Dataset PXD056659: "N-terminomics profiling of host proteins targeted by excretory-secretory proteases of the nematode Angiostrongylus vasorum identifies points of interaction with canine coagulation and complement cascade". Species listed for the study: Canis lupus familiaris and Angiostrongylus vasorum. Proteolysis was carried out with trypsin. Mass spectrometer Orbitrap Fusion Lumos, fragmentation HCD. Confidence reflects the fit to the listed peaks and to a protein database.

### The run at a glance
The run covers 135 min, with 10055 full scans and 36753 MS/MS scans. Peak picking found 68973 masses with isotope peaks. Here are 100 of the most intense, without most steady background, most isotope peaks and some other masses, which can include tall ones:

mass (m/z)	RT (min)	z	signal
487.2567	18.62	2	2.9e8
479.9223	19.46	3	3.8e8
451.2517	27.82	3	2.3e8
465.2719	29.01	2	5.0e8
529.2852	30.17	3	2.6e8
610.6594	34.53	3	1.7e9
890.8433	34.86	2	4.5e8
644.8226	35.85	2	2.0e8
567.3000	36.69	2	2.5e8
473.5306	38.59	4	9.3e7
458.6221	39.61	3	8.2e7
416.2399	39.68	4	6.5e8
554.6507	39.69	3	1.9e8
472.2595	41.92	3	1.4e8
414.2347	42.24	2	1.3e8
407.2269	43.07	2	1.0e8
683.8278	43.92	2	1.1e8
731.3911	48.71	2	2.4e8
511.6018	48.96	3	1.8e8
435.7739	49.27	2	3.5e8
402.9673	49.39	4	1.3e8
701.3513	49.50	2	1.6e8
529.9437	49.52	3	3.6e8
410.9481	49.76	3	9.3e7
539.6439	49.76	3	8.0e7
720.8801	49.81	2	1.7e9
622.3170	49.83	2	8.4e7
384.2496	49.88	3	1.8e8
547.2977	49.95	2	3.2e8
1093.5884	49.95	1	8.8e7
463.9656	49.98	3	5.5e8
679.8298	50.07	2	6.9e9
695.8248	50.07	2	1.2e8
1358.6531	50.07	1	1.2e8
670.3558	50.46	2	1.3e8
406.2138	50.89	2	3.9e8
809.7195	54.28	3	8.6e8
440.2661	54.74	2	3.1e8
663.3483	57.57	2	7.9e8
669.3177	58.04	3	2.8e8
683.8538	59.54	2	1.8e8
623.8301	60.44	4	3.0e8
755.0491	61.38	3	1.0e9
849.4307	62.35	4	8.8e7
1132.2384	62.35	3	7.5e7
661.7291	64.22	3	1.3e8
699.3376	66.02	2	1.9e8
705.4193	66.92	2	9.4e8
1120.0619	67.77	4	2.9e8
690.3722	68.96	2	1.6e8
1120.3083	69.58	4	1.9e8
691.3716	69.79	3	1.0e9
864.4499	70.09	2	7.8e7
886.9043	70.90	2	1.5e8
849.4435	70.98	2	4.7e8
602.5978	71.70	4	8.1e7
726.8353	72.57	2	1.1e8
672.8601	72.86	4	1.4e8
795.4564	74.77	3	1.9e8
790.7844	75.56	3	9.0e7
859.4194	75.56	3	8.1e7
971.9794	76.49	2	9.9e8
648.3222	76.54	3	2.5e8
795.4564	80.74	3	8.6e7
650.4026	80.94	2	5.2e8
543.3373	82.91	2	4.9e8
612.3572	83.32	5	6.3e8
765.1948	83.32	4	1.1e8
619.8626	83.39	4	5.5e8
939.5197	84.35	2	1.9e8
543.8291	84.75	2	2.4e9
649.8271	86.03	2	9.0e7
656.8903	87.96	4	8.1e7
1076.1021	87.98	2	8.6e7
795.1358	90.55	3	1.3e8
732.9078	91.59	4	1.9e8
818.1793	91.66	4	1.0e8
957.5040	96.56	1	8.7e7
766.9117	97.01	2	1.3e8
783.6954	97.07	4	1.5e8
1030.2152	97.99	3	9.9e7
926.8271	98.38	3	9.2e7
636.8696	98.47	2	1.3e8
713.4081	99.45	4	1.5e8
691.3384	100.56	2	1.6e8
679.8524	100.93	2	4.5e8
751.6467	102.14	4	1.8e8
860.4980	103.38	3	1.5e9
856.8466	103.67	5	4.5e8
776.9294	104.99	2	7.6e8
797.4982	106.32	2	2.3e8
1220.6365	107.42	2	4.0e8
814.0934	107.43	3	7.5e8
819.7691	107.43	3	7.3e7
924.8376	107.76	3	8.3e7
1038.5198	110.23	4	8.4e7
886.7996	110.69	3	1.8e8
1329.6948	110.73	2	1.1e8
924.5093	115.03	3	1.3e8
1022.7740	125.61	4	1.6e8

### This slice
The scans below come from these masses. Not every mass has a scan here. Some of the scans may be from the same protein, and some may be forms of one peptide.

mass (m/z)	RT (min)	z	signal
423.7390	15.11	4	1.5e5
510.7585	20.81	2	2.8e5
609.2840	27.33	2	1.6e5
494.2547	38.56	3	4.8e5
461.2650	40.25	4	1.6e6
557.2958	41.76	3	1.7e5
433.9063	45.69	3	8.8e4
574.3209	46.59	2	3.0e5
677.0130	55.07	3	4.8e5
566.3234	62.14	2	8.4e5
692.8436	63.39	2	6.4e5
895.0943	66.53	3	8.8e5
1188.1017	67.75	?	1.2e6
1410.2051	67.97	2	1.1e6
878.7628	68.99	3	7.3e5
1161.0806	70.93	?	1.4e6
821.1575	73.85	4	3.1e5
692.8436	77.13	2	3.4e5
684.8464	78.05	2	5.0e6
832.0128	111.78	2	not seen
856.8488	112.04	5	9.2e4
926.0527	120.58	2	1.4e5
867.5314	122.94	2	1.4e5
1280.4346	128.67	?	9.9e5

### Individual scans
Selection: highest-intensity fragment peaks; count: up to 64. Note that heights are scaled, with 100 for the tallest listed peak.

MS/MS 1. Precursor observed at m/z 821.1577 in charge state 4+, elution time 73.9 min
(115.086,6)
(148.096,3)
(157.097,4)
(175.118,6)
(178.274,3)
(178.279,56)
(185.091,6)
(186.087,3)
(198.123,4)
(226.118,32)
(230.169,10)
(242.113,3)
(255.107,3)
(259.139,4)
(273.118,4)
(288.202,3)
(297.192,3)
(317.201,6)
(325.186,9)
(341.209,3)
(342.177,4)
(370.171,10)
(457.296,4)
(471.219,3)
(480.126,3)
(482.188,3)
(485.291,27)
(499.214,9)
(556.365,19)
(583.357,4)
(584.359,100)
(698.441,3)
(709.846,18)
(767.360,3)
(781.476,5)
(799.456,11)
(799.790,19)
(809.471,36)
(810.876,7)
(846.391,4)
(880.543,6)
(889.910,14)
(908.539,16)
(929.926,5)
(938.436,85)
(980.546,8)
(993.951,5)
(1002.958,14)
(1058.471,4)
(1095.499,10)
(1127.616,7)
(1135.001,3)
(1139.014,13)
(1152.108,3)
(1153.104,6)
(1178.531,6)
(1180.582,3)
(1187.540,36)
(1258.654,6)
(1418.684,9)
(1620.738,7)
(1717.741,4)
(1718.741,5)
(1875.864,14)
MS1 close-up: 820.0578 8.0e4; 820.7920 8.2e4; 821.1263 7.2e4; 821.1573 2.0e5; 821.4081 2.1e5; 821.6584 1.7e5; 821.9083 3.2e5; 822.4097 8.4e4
First choice: [TMT6plex]-SPAVPQVPSGQEPSASDC[Carbamidomethyl]MFGNGK[TMT6plex]GYR
Estimated probability: 95%
From: Plasminogen (PLG, A0A8C0N481, Canis lupus)
Fragment assignments: 157.097 -> int(PS-CO), 175.118 -> y(1), 185.091 -> int(PS), 186.087 -> int(GQ), 198.123 -> int(PQ-CO), 226.118 -> int(PQ), 230.169 -> intact tag, 242.113 -> int(PSG), 255.107 -> int(SGQ-H2O), 273.118 -> int(SGQ), 317.201 -> b(1), 325.186 -> int(VPQ), 370.171 -> int(PSGQ), 457.296 -> a(3), 485.291 -> b(3), 499.214 -> int(PSGQE), 556.365 -> a(4), 584.359 -> b(4), 709.846 -> y(10)^2, 767.360 -> y(11)^2, 781.476 -> a(6), 809.471 -> b(6), 810.876 -> y(12)^2, 846.391 -> y(13)^2, 880.543 -> a(7), 889.910 -> y(14)^2, 908.539 -> b(7), 929.926 -> y(15)-NH3^2, 938.436 -> y(15)^2, 980.546 -> y(7), 993.951 -> y(16)-H2O^2, 1002.958 -> y(16)^2, 1058.471 -> y(17)-NH3^2, 1095.499 -> y(18)^2, 1127.616 -> y(8), 1139.014 -> y(19)^2, 1178.531 -> y(20)-H2O^2, 1187.540 -> y(20)^2, 1258.654 -> y(9), 1418.684 -> y(10), 1620.738 -> y(12), 1875.864 -> y(15)

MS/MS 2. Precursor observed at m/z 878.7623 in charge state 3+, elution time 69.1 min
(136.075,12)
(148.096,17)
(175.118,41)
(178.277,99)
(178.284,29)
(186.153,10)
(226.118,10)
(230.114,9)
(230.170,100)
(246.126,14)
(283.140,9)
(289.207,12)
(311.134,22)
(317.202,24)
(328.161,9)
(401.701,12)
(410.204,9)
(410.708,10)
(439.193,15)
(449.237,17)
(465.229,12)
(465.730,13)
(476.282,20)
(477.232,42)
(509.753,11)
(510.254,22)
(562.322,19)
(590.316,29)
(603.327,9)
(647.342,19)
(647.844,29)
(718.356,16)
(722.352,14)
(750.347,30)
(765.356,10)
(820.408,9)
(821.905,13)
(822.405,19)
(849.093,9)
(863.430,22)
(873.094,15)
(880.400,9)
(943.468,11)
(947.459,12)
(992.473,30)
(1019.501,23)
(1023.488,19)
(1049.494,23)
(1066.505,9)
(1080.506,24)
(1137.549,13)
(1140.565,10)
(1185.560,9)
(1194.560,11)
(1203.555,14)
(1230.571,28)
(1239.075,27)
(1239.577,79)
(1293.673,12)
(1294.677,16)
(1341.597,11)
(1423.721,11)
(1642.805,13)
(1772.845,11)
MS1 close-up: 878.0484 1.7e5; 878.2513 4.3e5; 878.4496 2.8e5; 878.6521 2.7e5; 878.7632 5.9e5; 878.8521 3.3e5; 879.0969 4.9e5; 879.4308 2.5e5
First choice: [TMT6plex]-SC[Carbamidomethyl]IC[Carbamidomethyl]LEGYEGK[TMT6plex]NC[Carbamidomethyl]ELSTR
Estimated probability: 99%
From: Coagulation factor X (F10, A0A8C0S477, Canis lupus)
Fragment assignments: 136.075 -> Imm-Y, 175.118 -> y(1), 230.170 -> intact tag, 289.207 -> a(1), 317.202 -> b(1), 449.237 -> a(2), 476.282 -> y(4), 477.232 -> b(2), 562.322 -> a(3), 590.316 -> b(3), 647.342 -> y(9)^2, 647.844 -> y(9)^2 13C, 722.352 -> a(4), 750.347 -> b(4), 765.356 -> y(6), 821.905 -> y(12)^2, 822.405 -> y(12)^2 13C, 863.430 -> b(5), 873.094 -> parent-NH3^3, 992.473 -> b(6), 1049.494 -> b(7), 1230.571 -> b(17)^2, 1293.673 -> y(9), 1294.677 -> y(9) 13C, 1341.597 -> b(9), 1642.805 -> y(12)

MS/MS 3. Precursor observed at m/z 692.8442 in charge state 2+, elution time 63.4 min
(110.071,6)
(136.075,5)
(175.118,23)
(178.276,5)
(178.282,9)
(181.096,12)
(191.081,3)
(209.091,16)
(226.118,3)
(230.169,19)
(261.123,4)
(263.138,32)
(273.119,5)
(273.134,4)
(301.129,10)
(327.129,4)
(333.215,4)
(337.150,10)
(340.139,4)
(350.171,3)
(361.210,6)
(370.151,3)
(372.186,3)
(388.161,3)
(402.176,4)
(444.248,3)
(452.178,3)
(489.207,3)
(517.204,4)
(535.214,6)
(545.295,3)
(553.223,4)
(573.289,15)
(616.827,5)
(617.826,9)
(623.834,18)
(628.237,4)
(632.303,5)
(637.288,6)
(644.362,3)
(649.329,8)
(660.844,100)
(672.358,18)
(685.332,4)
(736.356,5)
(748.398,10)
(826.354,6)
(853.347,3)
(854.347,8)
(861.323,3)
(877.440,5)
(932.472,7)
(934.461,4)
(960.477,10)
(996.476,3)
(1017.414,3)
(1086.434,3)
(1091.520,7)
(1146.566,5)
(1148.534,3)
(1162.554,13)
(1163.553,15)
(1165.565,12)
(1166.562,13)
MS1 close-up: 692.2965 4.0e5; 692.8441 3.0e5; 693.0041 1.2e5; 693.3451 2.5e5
First choice: [TMT6plex]-MM[Oxidation]EVPYVDR
Estimated probability: 95%
From: Coagulation factor X (F10, A0A8C0S477, Canis lupus)
Fragment assignments: 136.075 -> Imm-Y, 175.118 -> y(1), 230.169 -> intact tag, 273.119 -> y(2)-NH3, 333.215 -> a(1), 361.210 -> b(1), 372.186 -> y(3)-NH3, 444.248 -> b(2)-CH4SO, 573.289 -> b(3)-CH4SO, 632.303 -> y(5)-NH3, 637.288 -> b(3), 649.329 -> y(5), 660.844 -> parent-CH4SO^2, 672.358 -> b(4)-CH4SO, 736.356 -> b(4), 748.398 -> y(6), 877.440 -> y(7), 932.472 -> b(6)-CH4SO, 960.477 -> y(8)-CH4SO, 996.476 -> b(6), 1146.566 -> b(8)-CH4SO

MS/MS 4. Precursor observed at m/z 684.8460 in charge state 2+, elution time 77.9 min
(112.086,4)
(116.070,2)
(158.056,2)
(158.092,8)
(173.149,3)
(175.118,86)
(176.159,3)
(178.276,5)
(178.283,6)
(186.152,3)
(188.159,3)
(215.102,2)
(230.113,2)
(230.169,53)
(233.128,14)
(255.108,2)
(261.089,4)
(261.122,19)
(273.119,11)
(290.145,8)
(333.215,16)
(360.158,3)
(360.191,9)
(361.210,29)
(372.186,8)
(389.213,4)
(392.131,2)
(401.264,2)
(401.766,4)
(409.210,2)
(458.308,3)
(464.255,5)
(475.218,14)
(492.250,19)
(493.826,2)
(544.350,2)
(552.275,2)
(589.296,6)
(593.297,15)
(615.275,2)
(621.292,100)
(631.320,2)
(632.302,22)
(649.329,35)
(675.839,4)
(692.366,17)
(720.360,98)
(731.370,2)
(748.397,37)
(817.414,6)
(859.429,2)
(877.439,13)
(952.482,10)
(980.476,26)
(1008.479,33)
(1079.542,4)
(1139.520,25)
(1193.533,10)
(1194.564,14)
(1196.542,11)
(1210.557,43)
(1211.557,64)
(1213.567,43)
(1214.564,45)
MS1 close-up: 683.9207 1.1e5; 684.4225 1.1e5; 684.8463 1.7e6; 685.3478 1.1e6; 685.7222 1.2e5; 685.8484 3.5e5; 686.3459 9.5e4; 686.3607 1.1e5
Against scan 3, the neutral mass is about 16.00 Da lighter. Recurring here: that scan's b(1), y(1), y(5), y(6) and y(7). Shifted by that mass: that scan's b(3) to 621.292, b(4) to 720.360, b(6) to 980.476.
First choice: [TMT6plex]-MMEVPYVDR
Estimated probability: 99%
From: Coagulation factor X (F10, A0A8C0S477, Canis lupus)
Fragment assignments: 112.086 -> Imm-R-NH3, 158.092 -> y(1)-NH3, 175.118 -> y(1), 215.102 -> int(VD), 230.169 -> intact tag, 233.128 -> int(PY-CO), 261.089 -> int(ME), 261.122 -> int(PY), 273.119 -> y(2)-NH3, 290.145 -> y(2), 333.215 -> a(1), 360.158 -> int(MEV), 360.191 -> int(VPY), 361.210 -> b(1), 372.186 -> y(3)-NH3, 389.213 -> y(3), 464.255 -> a(2), 475.218 -> int(PYVD), 492.250 -> b(2), 552.275 -> y(4), 593.297 -> a(3), 621.292 -> b(3), 631.320 -> y(5)-H2O, 632.302 -> y(5)-NH3, 649.329 -> y(5), 675.839 -> parent-H2O^2, 692.366 -> a(4), 720.360 -> b(4), 731.370 -> y(6)-NH3, 748.397 -> y(6), 817.414 -> b(5), 859.429 -> y(7)-H2O, 877.439 -> y(7), 952.482 -> a(6), 980.476 -> b(6), 1008.479 -> y(8), 1079.542 -> b(7), 1194.564 -> b(8)

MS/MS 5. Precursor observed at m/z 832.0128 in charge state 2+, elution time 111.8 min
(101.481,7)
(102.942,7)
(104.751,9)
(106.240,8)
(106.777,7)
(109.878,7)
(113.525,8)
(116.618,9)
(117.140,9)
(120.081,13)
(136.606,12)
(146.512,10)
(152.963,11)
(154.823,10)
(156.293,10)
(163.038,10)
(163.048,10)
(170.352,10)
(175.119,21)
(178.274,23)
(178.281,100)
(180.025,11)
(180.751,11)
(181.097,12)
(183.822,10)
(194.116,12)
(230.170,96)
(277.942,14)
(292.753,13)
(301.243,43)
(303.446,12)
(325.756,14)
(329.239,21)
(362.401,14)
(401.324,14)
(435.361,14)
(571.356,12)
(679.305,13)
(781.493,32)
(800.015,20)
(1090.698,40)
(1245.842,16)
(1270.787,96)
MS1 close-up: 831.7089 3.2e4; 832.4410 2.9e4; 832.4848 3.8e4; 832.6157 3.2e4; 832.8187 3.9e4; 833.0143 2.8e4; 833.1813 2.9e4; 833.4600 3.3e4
First choice: [TMT6plex]-VPM[Oxidation]PVLPLPVLSR
Estimated probability: 70%
From: Histidine-rich glycoprotein (FETUB, A0A8C0NY37, Canis lupus), if the peptide is right
Fragment assignments: 175.119 -> y(1), 230.170 -> intact tag, 301.243 -> a(1), 329.239 -> b(1), 571.356 -> y(5), 781.493 -> y(7), 800.015 -> parent-CH4SO^2, 1090.698 -> y(10), 1270.787 -> b(10)-H2O

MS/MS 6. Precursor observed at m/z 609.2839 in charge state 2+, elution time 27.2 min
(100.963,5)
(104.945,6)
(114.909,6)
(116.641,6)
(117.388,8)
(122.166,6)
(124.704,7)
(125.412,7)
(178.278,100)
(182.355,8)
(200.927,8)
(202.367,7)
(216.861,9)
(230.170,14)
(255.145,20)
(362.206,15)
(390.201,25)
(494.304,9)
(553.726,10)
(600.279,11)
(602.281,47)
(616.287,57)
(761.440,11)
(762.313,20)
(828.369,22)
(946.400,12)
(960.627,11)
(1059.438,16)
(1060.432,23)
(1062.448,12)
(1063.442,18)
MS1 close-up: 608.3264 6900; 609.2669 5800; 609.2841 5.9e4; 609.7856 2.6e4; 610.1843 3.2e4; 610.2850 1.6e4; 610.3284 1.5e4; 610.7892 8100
First choice: [TMT6plex]-C[Carbamidomethyl]PDC[Carbamidomethyl]PSPR
Estimated probability: 95%
From: Histidine-rich glycoprotein (FETUB, A0A8C0NY37, Canis lupus)
Fragment assignments: 230.170 -> intact tag, 255.145 -> y(2)-NH3, 362.206 -> a(1), 390.201 -> b(1), 600.279 -> parent-H2O^2, 602.281 -> b(3), 616.287 -> y(5), 762.313 -> b(4), 828.369 -> y(7), 946.400 -> b(6)

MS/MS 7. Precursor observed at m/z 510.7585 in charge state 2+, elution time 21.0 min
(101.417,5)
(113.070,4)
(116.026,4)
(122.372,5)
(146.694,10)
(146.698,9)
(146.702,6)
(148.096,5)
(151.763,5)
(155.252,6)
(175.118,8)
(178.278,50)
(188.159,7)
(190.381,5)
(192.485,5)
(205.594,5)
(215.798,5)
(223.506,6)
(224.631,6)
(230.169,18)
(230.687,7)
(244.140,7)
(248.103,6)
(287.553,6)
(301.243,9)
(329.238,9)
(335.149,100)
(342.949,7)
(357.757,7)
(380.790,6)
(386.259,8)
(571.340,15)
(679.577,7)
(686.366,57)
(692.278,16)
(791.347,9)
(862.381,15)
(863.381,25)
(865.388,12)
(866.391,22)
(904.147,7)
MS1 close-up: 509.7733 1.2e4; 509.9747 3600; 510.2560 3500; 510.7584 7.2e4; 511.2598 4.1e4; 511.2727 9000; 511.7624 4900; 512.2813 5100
First choice: [TMT6plex]-VGGQDC[Carbamidomethyl]R
Estimated probability: 95%
From: Coagulation factor X (F10, A0A8C0S477, Canis lupus)
Fragment assignments: 175.118 -> y(1), 230.169 -> intact tag, 301.243 -> a(1), 329.238 -> b(1), 335.149 -> y(2), 386.259 -> b(2), 571.340 -> b(4), 686.366 -> b(5), 692.278 -> y(6)

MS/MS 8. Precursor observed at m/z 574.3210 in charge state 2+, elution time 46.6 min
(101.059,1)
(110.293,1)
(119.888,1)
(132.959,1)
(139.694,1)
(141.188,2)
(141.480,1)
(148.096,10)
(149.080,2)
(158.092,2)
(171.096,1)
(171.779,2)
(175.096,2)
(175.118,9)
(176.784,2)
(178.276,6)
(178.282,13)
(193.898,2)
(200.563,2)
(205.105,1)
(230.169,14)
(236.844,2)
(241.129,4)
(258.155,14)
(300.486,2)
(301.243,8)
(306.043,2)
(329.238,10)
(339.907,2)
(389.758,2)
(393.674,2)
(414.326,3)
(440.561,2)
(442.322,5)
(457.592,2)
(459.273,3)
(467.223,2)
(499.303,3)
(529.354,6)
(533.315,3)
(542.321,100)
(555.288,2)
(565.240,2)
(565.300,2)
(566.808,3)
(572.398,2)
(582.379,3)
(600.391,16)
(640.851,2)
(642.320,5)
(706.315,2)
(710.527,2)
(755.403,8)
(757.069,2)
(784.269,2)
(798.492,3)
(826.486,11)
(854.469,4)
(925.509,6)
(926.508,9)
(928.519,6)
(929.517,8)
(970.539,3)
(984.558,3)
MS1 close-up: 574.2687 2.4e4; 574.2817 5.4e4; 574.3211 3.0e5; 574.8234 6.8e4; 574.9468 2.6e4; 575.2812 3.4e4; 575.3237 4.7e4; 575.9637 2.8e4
First choice: [TMT6plex]-VISAPEM[Oxidation]R
Estimated probability: 99%
From: Insulin like growth factor binding protein 5 (IGFBP5, A0A8C0P225, Canis lupus)
Fragment assignments: 158.092 -> y(1)-NH3, 175.118 -> y(1), 230.169 -> intact tag, 258.155 -> y(2)-CH4SO, 301.243 -> a(1), 329.238 -> b(1), 414.326 -> a(2), 442.322 -> b(2), 529.354 -> b(3), 542.321 -> parent-CH4SO^2, 555.288 -> y(5)-CH4SO, 572.398 -> a(4), 582.379 -> b(4)-H2O, 600.391 -> b(4), 642.320 -> y(6)-CH4SO, 706.315 -> y(6), 755.403 -> y(7)-CH4SO, 798.492 -> a(6), 826.486 -> b(6)

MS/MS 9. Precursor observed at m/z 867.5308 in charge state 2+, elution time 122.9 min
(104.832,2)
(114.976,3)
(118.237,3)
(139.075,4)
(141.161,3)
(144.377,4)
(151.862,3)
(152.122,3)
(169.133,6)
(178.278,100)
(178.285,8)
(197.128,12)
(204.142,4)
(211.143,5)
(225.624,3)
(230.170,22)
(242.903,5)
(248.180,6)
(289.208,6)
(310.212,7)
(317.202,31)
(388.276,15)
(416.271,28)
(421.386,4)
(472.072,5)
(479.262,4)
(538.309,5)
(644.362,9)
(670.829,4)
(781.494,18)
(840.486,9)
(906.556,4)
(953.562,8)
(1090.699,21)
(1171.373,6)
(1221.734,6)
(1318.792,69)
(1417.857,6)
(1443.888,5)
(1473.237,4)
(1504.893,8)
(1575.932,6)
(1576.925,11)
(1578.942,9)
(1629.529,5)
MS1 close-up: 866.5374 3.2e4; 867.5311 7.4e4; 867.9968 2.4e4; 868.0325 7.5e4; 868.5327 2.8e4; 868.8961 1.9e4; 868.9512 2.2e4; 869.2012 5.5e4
First choice: [TMT6plex]-SVPMPVLPLPVLSR
Estimated probability: 90%
From: Histidine-rich glycoprotein (FETUB, A0A8C0NY37, Canis lupus)
Fragment assignments: 169.133 -> int(VP-CO), 197.128 -> int(VP), 211.143 -> int(LP), 230.170 -> intact tag, 289.208 -> a(1), 310.212 -> int(PVL), 317.202 -> b(1), 388.276 -> a(2), 416.271 -> b(2), 538.309 -> int(PMPVL), 644.362 -> b(4), 781.494 -> y(7), 840.486 -> b(6), 953.562 -> b(7), 1090.699 -> y(10), 1221.734 -> y(11), 1318.792 -> y(12), 1417.857 -> y(13)

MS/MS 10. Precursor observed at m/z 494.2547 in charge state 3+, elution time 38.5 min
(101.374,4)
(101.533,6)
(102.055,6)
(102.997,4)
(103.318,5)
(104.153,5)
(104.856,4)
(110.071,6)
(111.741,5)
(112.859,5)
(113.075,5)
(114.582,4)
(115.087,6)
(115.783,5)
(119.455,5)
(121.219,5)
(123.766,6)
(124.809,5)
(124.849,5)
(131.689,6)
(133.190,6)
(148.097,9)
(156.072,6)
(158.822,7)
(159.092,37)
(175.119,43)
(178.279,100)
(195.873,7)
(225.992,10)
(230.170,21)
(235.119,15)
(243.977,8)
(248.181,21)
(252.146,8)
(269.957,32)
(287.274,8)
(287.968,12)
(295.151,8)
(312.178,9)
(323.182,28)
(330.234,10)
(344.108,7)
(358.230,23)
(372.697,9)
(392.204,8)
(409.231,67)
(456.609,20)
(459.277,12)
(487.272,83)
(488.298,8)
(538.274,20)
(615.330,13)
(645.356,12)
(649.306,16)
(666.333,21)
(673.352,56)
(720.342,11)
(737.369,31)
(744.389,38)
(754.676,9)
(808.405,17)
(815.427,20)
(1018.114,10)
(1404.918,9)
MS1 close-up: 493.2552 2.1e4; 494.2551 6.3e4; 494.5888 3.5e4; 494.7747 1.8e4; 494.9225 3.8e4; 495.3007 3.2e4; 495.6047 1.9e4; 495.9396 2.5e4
First choice: [TMT6plex]-QEWAAQEPHR
Estimated probability: 99%
From: Plasminogen (PLG, A0A8C0N481, Canis lupus)
Fragment assignments: 102.055 -> Imm-E, 110.071 -> Imm-H, 159.092 -> Imm-W, 175.119 -> y(1), 230.170 -> intact tag, 235.119 -> int(PH), 295.151 -> y(2)-NH3, 312.178 -> y(2), 330.234 -> a(1), 358.230 -> b(1), 392.204 -> y(3)-NH3, 409.231 -> y(3), 459.277 -> a(2), 487.272 -> b(2), 538.274 -> y(4), 645.356 -> a(3), 649.306 -> y(5)-NH3, 666.333 -> y(5), 673.352 -> b(3), 720.342 -> y(6)-NH3, 737.369 -> y(6), 744.389 -> b(4), 808.405 -> y(7), 815.427 -> b(5)

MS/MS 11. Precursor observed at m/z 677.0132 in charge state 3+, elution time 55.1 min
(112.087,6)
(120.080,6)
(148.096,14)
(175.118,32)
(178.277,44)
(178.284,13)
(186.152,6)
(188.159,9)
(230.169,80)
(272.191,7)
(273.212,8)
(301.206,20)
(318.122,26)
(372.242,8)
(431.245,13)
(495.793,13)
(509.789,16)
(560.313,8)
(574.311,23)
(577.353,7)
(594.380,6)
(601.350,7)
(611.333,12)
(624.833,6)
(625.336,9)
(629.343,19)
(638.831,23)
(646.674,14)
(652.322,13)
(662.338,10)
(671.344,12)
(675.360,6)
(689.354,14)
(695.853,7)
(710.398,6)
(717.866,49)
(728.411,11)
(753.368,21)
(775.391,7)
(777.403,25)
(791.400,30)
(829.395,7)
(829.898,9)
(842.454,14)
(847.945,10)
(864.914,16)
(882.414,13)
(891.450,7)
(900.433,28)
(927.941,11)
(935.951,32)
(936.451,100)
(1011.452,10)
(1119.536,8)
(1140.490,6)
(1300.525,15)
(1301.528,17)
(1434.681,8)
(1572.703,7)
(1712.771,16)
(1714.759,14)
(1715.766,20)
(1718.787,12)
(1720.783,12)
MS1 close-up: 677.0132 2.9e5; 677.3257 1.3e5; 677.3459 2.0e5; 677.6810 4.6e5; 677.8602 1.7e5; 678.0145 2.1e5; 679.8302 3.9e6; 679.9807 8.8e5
First choice: [TMT6plex]-AAK[TMT6plex]C[Carbamidomethyl]EEETGFIC[Carbamidomethyl]R
Estimated probability: 99%
From: Plasminogen (PLG, A0A8C0N481, Canis lupus)
Fragment assignments: 112.087 -> Imm-R-NH3, 120.080 -> Imm-F, 175.118 -> y(1), 230.169 -> intact tag, 273.212 -> a(1), 301.206 -> b(1), 318.122 -> y(2)-NH3, 372.242 -> b(2), 509.789 -> b(5)^2, 574.311 -> b(6)^2, 638.831 -> b(7)^2, 652.322 -> y(5), 689.354 -> b(8)^2, 717.866 -> b(9)^2, 753.368 -> y(6), 791.400 -> b(10)^2, 829.395 -> y(11)^2, 829.898 -> y(11)^2 13C, 847.945 -> b(11)^2, 864.914 -> y(12)^2, 882.414 -> y(7), 1011.452 -> y(8), 1140.490 -> y(9), 1300.525 -> y(10), 1301.528 -> y(10) 13C

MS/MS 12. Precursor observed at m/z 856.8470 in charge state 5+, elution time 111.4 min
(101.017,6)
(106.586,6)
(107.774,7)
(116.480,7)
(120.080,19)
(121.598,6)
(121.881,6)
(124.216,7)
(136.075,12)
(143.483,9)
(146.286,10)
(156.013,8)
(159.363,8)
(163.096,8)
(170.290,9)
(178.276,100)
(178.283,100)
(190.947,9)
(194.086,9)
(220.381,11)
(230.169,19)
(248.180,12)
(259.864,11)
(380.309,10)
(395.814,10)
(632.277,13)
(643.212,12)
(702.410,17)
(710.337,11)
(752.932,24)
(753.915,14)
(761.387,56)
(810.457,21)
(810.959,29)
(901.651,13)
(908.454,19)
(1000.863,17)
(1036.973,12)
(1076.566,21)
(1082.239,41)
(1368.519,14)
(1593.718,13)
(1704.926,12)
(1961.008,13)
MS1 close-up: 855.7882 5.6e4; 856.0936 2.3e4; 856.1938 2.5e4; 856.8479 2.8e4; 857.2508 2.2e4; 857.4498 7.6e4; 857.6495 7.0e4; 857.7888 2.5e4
First choice: no reliable match

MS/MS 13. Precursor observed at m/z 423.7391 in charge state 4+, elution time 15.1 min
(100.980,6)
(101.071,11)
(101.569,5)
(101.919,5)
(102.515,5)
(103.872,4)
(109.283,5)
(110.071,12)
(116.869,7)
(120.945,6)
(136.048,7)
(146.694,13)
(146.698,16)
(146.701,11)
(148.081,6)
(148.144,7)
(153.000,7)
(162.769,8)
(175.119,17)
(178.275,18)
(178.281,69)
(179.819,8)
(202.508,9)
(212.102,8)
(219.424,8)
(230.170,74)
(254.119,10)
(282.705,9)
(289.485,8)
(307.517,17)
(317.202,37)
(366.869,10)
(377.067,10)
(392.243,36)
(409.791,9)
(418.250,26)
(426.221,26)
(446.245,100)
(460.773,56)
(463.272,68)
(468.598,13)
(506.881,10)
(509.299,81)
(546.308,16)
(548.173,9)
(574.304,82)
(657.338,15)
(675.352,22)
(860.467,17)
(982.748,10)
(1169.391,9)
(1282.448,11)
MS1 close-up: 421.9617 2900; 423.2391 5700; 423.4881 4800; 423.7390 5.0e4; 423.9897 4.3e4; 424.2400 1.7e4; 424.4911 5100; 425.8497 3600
First choice: [TMT6plex]-SEQTPHK[TMT6plex]HNR
Estimated probability: 99%
From: Plasminogen (PLG, A0A8C0N481, Canis lupus)
Fragment assignments: 101.071 -> Imm-Q, 110.071 -> Imm-H, 175.119 -> y(1), 230.170 -> intact tag, 307.517 -> y(5)^3, 317.202 -> b(1), 392.243 -> y(4)^2, 418.250 -> a(2), 426.221 -> y(3), 446.245 -> b(2), 460.773 -> y(5)^2, 468.598 -> b(8)^3, 509.299 -> y(6)^2, 546.308 -> a(3), 574.304 -> b(3), 657.338 -> b(4)-H2O, 675.352 -> b(4)

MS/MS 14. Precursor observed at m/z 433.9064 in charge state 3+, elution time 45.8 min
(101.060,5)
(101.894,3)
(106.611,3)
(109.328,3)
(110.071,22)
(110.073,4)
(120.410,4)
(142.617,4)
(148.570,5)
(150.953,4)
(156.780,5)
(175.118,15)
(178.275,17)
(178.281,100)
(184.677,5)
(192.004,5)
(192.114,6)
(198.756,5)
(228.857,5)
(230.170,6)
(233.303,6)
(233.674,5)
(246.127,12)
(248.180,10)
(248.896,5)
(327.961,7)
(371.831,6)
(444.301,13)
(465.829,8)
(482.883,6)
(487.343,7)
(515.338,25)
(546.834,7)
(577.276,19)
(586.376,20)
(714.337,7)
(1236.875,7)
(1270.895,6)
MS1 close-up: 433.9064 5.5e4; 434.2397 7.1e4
First choice: [TMT6plex]-LTAAHC[Carbamidomethyl]LER
Estimated probability: 99%
From: Plasminogen (PLG, A0A8C0N481, Canis lupus)
Fragment assignments: 110.071 -> Imm-H, 175.118 -> y(1), 230.170 -> intact tag, 444.301 -> b(2), 487.343 -> a(3), 515.338 -> b(3), 577.276 -> y(4), 586.376 -> b(4), 714.337 -> y(5)

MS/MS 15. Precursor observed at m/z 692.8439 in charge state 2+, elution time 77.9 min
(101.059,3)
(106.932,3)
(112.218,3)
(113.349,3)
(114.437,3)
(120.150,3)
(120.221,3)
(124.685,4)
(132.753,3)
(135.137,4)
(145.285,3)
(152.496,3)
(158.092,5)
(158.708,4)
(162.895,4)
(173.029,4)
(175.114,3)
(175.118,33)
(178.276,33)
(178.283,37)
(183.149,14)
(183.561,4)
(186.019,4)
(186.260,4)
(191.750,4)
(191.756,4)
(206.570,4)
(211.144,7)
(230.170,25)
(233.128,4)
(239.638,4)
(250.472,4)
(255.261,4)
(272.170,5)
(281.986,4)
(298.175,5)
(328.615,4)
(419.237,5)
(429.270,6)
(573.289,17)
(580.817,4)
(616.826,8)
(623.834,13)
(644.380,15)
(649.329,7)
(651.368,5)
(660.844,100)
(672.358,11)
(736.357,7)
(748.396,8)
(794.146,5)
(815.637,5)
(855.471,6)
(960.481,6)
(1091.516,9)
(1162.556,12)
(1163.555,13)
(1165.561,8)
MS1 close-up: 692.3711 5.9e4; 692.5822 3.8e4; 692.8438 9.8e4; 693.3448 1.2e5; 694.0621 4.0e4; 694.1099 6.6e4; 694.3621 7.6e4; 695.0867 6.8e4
First choice: [TMT6plex]-M[Oxidation]MEVPYVDR
Estimated probability: 30%
Other candidates: [TMT6plex]-MM[Oxidation]EVPYVDR, probability 25%
These differ only in where the modification sits.
From: Coagulation factor X (F10, A0A8C0S477, Canis lupus), if the peptide is right
Fragment assignments, assuming the first: 158.092 -> y(1)-NH3, 175.118 -> y(1), 230.170 -> intact tag, 573.289 -> b(3)-CH4SO, 649.329 -> y(5), 660.844 -> parent-CH4SO^2, 672.358 -> b(4)-CH4SO, 736.357 -> b(4), 748.396 -> y(6)

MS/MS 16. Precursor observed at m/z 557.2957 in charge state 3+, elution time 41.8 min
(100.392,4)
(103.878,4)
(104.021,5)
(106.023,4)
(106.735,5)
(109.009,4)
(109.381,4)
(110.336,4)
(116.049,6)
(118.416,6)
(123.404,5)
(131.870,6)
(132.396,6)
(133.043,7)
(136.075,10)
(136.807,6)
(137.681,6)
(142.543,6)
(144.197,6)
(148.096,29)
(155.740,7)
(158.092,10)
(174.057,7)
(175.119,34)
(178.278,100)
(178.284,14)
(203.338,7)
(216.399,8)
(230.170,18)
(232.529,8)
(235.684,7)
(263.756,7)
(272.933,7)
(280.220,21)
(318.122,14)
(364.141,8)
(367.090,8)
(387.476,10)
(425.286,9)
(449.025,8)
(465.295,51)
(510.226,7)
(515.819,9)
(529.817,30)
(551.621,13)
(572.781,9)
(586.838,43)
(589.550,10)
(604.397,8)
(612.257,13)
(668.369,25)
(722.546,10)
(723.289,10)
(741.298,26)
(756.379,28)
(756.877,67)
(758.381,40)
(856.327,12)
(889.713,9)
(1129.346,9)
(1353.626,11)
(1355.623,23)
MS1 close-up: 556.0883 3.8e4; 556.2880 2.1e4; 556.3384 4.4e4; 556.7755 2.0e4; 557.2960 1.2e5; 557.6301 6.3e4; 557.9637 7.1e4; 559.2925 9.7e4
First choice: [TMT6plex]-K[TMT6plex]NLDENYC[Carbamidomethyl]R
Estimated probability: 99%
From: Plasminogen (PLG, A0A8C0N481, Canis lupus)
Fragment assignments: 133.043 -> Imm-C(cam), 136.075 -> Imm-Y, 158.092 -> y(1)-NH3, 175.119 -> y(1), 230.170 -> intact tag, 318.122 -> y(2)-NH3, 465.295 -> b(4)^2, 529.817 -> b(5)^2, 551.621 -> parent-NH3^3, 586.838 -> b(6)^2, 612.257 -> y(4), 668.369 -> b(7)^2, 723.289 -> y(5)-H2O, 741.298 -> y(5), 856.327 -> y(6)

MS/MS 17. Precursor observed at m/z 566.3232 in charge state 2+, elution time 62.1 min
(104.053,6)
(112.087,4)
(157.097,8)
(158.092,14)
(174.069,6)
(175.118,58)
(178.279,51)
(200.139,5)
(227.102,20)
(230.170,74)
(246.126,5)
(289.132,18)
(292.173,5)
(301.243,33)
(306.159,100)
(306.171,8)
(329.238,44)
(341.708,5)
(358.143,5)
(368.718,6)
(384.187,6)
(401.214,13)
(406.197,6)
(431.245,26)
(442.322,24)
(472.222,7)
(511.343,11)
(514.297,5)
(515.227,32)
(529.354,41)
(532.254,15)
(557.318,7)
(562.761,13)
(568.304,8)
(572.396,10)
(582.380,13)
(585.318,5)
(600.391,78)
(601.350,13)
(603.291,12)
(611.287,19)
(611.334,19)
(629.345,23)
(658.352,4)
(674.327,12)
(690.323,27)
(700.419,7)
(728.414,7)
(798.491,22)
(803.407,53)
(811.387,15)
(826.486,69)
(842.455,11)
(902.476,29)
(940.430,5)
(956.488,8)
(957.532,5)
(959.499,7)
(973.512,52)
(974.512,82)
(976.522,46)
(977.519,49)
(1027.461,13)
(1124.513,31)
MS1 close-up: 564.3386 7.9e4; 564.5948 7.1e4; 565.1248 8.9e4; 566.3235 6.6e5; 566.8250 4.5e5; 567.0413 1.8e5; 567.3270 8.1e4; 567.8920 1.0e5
Compared with scan 8, the neutral mass is about 16.00 Da lighter. The peaks in common include scan 8's b(1), b(2), b(3), b(4), b(6) and y(1). Shifted by that mass: scan 8's y(6) to 690.323.
First choice: [TMT6plex]-VISAPEMR
Estimated probability: 98%
From: Insulin like growth factor binding protein 5 (IGFBP5, A0A8C0P225, Canis lupus)
Fragment assignments: 104.053 -> Imm-M, 112.087 -> Imm-R-NH3, 158.092 -> y(1)-NH3, 175.118 -> y(1), 227.102 -> int(PE), 230.170 -> intact tag, 289.132 -> y(2)-NH3, 301.243 -> a(1), 306.159 -> y(2), 329.238 -> b(1), 358.143 -> int(PEM), 442.322 -> b(2), 511.343 -> b(3)-H2O, 515.227 -> y(4)-NH3, 529.354 -> b(3), 532.254 -> y(4), 557.318 -> parent-H2O^2, 572.396 -> a(4), 582.380 -> b(4)-H2O, 600.391 -> b(4), 603.291 -> y(5), 690.323 -> y(6), 798.491 -> a(6), 803.407 -> y(7), 826.486 -> b(6), 957.532 -> b(7)

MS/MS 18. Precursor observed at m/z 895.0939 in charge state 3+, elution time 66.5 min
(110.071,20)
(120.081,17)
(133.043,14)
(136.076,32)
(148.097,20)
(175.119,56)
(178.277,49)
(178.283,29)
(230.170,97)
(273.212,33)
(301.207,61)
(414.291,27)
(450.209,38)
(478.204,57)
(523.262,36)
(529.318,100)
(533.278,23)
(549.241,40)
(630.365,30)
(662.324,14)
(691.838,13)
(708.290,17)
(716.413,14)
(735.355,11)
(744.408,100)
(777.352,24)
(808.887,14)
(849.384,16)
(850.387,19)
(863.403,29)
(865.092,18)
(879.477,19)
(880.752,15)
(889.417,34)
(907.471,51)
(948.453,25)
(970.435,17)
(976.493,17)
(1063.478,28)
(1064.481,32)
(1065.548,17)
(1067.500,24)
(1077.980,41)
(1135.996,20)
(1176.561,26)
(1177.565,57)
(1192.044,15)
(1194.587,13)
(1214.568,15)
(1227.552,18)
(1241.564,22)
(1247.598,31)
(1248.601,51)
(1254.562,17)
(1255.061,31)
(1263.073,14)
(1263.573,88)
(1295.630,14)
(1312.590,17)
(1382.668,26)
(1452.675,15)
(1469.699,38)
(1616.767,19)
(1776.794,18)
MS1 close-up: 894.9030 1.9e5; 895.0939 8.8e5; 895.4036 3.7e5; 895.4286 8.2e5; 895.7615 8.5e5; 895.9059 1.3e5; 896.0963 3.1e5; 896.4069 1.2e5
First choice: [TMT6plex]-ALDTNYC[Carbamidomethyl]FSSTEK[TMT6plex]NC[Carbamidomethyl]C[Carbamidomethyl]VR
Estimated probability: 99%
From: Transforming growth factor beta-1 proprotein (TGFB1, P54831, Canis lupus)
Fragment assignments: 120.081 -> Imm-F, 133.043 -> Imm-C(cam), 136.076 -> Imm-Y, 175.119 -> y(1), 230.170 -> intact tag, 273.212 -> a(1), 301.207 -> b(1), 414.291 -> b(2), 529.318 -> b(3), 533.278 -> y(6)^2, 630.365 -> b(4), 691.838 -> y(9)^2, 708.290 -> y(5), 716.413 -> a(5), 735.355 -> y(10)^2, 744.408 -> b(5), 808.887 -> y(11)^2, 879.477 -> a(6), 889.417 -> parent-NH3^3, 907.471 -> b(6), 970.435 -> y(13)^2, 1065.548 -> y(6), 1067.500 -> b(7), 1077.980 -> y(15)^2, 1177.565 -> y(7)-NH3, 1192.044 -> y(17)^2, 1194.587 -> y(7), 1214.568 -> b(8), 1295.630 -> y(8), 1382.668 -> y(9), 1452.675 -> y(10)-NH3, 1469.699 -> y(10), 1616.767 -> y(11), 1776.794 -> y(12)

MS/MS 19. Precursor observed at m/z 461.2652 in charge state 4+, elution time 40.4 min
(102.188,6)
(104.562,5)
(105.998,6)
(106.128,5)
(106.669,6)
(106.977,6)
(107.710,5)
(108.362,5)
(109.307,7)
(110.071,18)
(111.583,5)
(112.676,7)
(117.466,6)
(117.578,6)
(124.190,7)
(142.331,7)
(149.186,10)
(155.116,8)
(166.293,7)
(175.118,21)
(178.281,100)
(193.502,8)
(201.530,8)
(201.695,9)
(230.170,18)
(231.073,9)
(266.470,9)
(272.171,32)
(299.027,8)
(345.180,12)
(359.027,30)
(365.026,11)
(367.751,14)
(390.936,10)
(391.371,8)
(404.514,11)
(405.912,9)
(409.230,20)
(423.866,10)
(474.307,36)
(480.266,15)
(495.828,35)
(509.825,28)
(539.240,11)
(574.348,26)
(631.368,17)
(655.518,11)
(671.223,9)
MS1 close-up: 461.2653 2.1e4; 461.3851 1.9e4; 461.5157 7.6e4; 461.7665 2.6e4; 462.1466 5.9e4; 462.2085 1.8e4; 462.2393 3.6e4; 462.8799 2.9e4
First choice: [TMT6plex]-K[TMT6plex]FVGGAENTAHPR
Estimated probability: 99%
From: Insulin like growth factor binding protein 5 (IGFBP5, A0A8C0P225, Canis lupus)
Fragment assignments: 110.071 -> Imm-H, 175.118 -> y(1), 230.170 -> intact tag, 272.171 -> y(2), 367.751 -> b(2)^2, 409.230 -> y(3), 474.307 -> b(5)^2, 480.266 -> y(4), 509.825 -> b(6)^2, 574.348 -> b(7)^2, 631.368 -> b(8)^2

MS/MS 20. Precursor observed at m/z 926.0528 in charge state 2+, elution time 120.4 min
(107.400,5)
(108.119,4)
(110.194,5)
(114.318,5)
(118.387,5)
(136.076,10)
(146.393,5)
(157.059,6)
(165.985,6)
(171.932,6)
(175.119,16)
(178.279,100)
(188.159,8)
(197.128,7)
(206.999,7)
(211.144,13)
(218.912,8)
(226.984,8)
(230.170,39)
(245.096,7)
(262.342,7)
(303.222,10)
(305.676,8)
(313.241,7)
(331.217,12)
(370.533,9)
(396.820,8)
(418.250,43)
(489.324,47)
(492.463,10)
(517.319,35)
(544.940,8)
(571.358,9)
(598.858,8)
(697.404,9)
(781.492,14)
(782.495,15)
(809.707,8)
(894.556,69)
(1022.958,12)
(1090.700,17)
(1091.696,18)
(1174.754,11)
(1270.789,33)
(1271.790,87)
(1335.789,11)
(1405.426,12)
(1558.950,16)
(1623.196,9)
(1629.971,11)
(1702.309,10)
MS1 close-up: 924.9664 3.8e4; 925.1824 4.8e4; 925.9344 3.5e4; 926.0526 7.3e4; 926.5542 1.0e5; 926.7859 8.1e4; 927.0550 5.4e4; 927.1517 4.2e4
First choice: [TMT6plex]-TSVPM[Oxidation]PVLPLPVLSR
Estimated probability: 99%
From: Histidine-rich glycoprotein (FETUB, A0A8C0NY37, Canis lupus)
Fragment assignments: 175.119 -> y(1), 230.170 -> intact tag, 303.222 -> a(1), 331.217 -> b(1), 418.250 -> b(2), 489.324 -> a(3), 517.319 -> b(3), 571.358 -> y(5), 697.404 -> b(5)-CH4SO, 781.492 -> y(7), 1090.700 -> y(10), 1091.696 -> y(10) 13C, 1270.789 -> y(12)-CH4SO

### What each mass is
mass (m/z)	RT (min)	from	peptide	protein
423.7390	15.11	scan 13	[TMT6plex]-SEQTPHK[TMT6plex]HNR	PLG
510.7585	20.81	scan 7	[TMT6plex]-VGGQDC[Carbamidomethyl]R	F10
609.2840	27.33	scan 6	[TMT6plex]-C[Carbamidomethyl]PDC[Carbamidomethyl]PSPR	FETUB
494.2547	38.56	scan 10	[TMT6plex]-QEWAAQEPHR	PLG
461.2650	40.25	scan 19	[TMT6plex]-K[TMT6plex]FVGGAENTAHPR	IGFBP5
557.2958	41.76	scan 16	[TMT6plex]-K[TMT6plex]NLDENYC[Carbamidomethyl]R	PLG
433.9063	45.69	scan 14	[TMT6plex]-LTAAHC[Carbamidomethyl]LER	PLG
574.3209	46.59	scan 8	[TMT6plex]-VISAPEM[Oxidation]R	IGFBP5
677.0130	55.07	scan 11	[TMT6plex]-AAK[TMT6plex]C[Carbamidomethyl]EEETGFIC[Carbamidomethyl]R	PLG
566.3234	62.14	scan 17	[TMT6plex]-VISAPEMR	IGFBP5
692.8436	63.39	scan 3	[TMT6plex]-MM[Oxidation]EVPYVDR	F10
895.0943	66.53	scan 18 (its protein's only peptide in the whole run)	[TMT6plex]-ALDTNYC[Carbamidomethyl]FSSTEK[TMT6plex]NC[Carbamidomethyl]C[Carbamidomethyl]VR	TGFB1 (rests on one peptide)
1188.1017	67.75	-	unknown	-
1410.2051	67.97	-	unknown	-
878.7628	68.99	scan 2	[TMT6plex]-SC[Carbamidomethyl]IC[Carbamidomethyl]LEGYEGK[TMT6plex]NC[Carbamidomethyl]ELSTR	F10
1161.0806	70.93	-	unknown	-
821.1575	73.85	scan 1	[TMT6plex]-SPAVPQVPSGQEPSASDC[Carbamidomethyl]MFGNGK[TMT6plex]GYR	PLG
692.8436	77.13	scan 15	[TMT6plex]-M[Oxidation]MEVPYVDR (only a guess)	F10, if the peptide is right
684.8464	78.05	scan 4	[TMT6plex]-MMEVPYVDR	F10
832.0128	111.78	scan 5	[TMT6plex]-VPM[Oxidation]PVLPLPVLSR (uncertain)	FETUB, if the peptide is right
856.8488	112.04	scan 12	unknown	-
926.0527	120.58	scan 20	[TMT6plex]-TSVPM[Oxidation]PVLPLPVLSR	FETUB
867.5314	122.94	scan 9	[TMT6plex]-SVPMPVLPLPVLSR	FETUB
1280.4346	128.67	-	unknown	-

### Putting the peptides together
- Scans 1, 10, 11, 13, 14 and 16: 6 peptides of Plasminogen (PLG, A0A8C0N481, Canis lupus). These scans cover residues 50-62, 300-309, 317-325, 466-492, 505-514 and 620-628 of its 812 residues.
- Scans 2, 3, 4 and 7: 3 peptides of Coagulation factor X (F10, A0A8C0S477, Canis lupus). These scans cover residues 116-133, 248-254 and 391-399 of its 493 residues. Scan 15 may belong here too.
- Scans 6, 9 and 20: 3 peptides of Histidine-rich glycoprotein (FETUB, A0A8C0NY37, Canis lupus). These scans cover residues 19-33 and 150-157 of its 670 residues. Scan 5 may belong here too.
- Scans 8, 17 and 19: 2 peptides of Insulin like growth factor binding protein 5 (IGFBP5, A0A8C0P225, Canis lupus). These scans cover residues 179-199 of its 287 residues.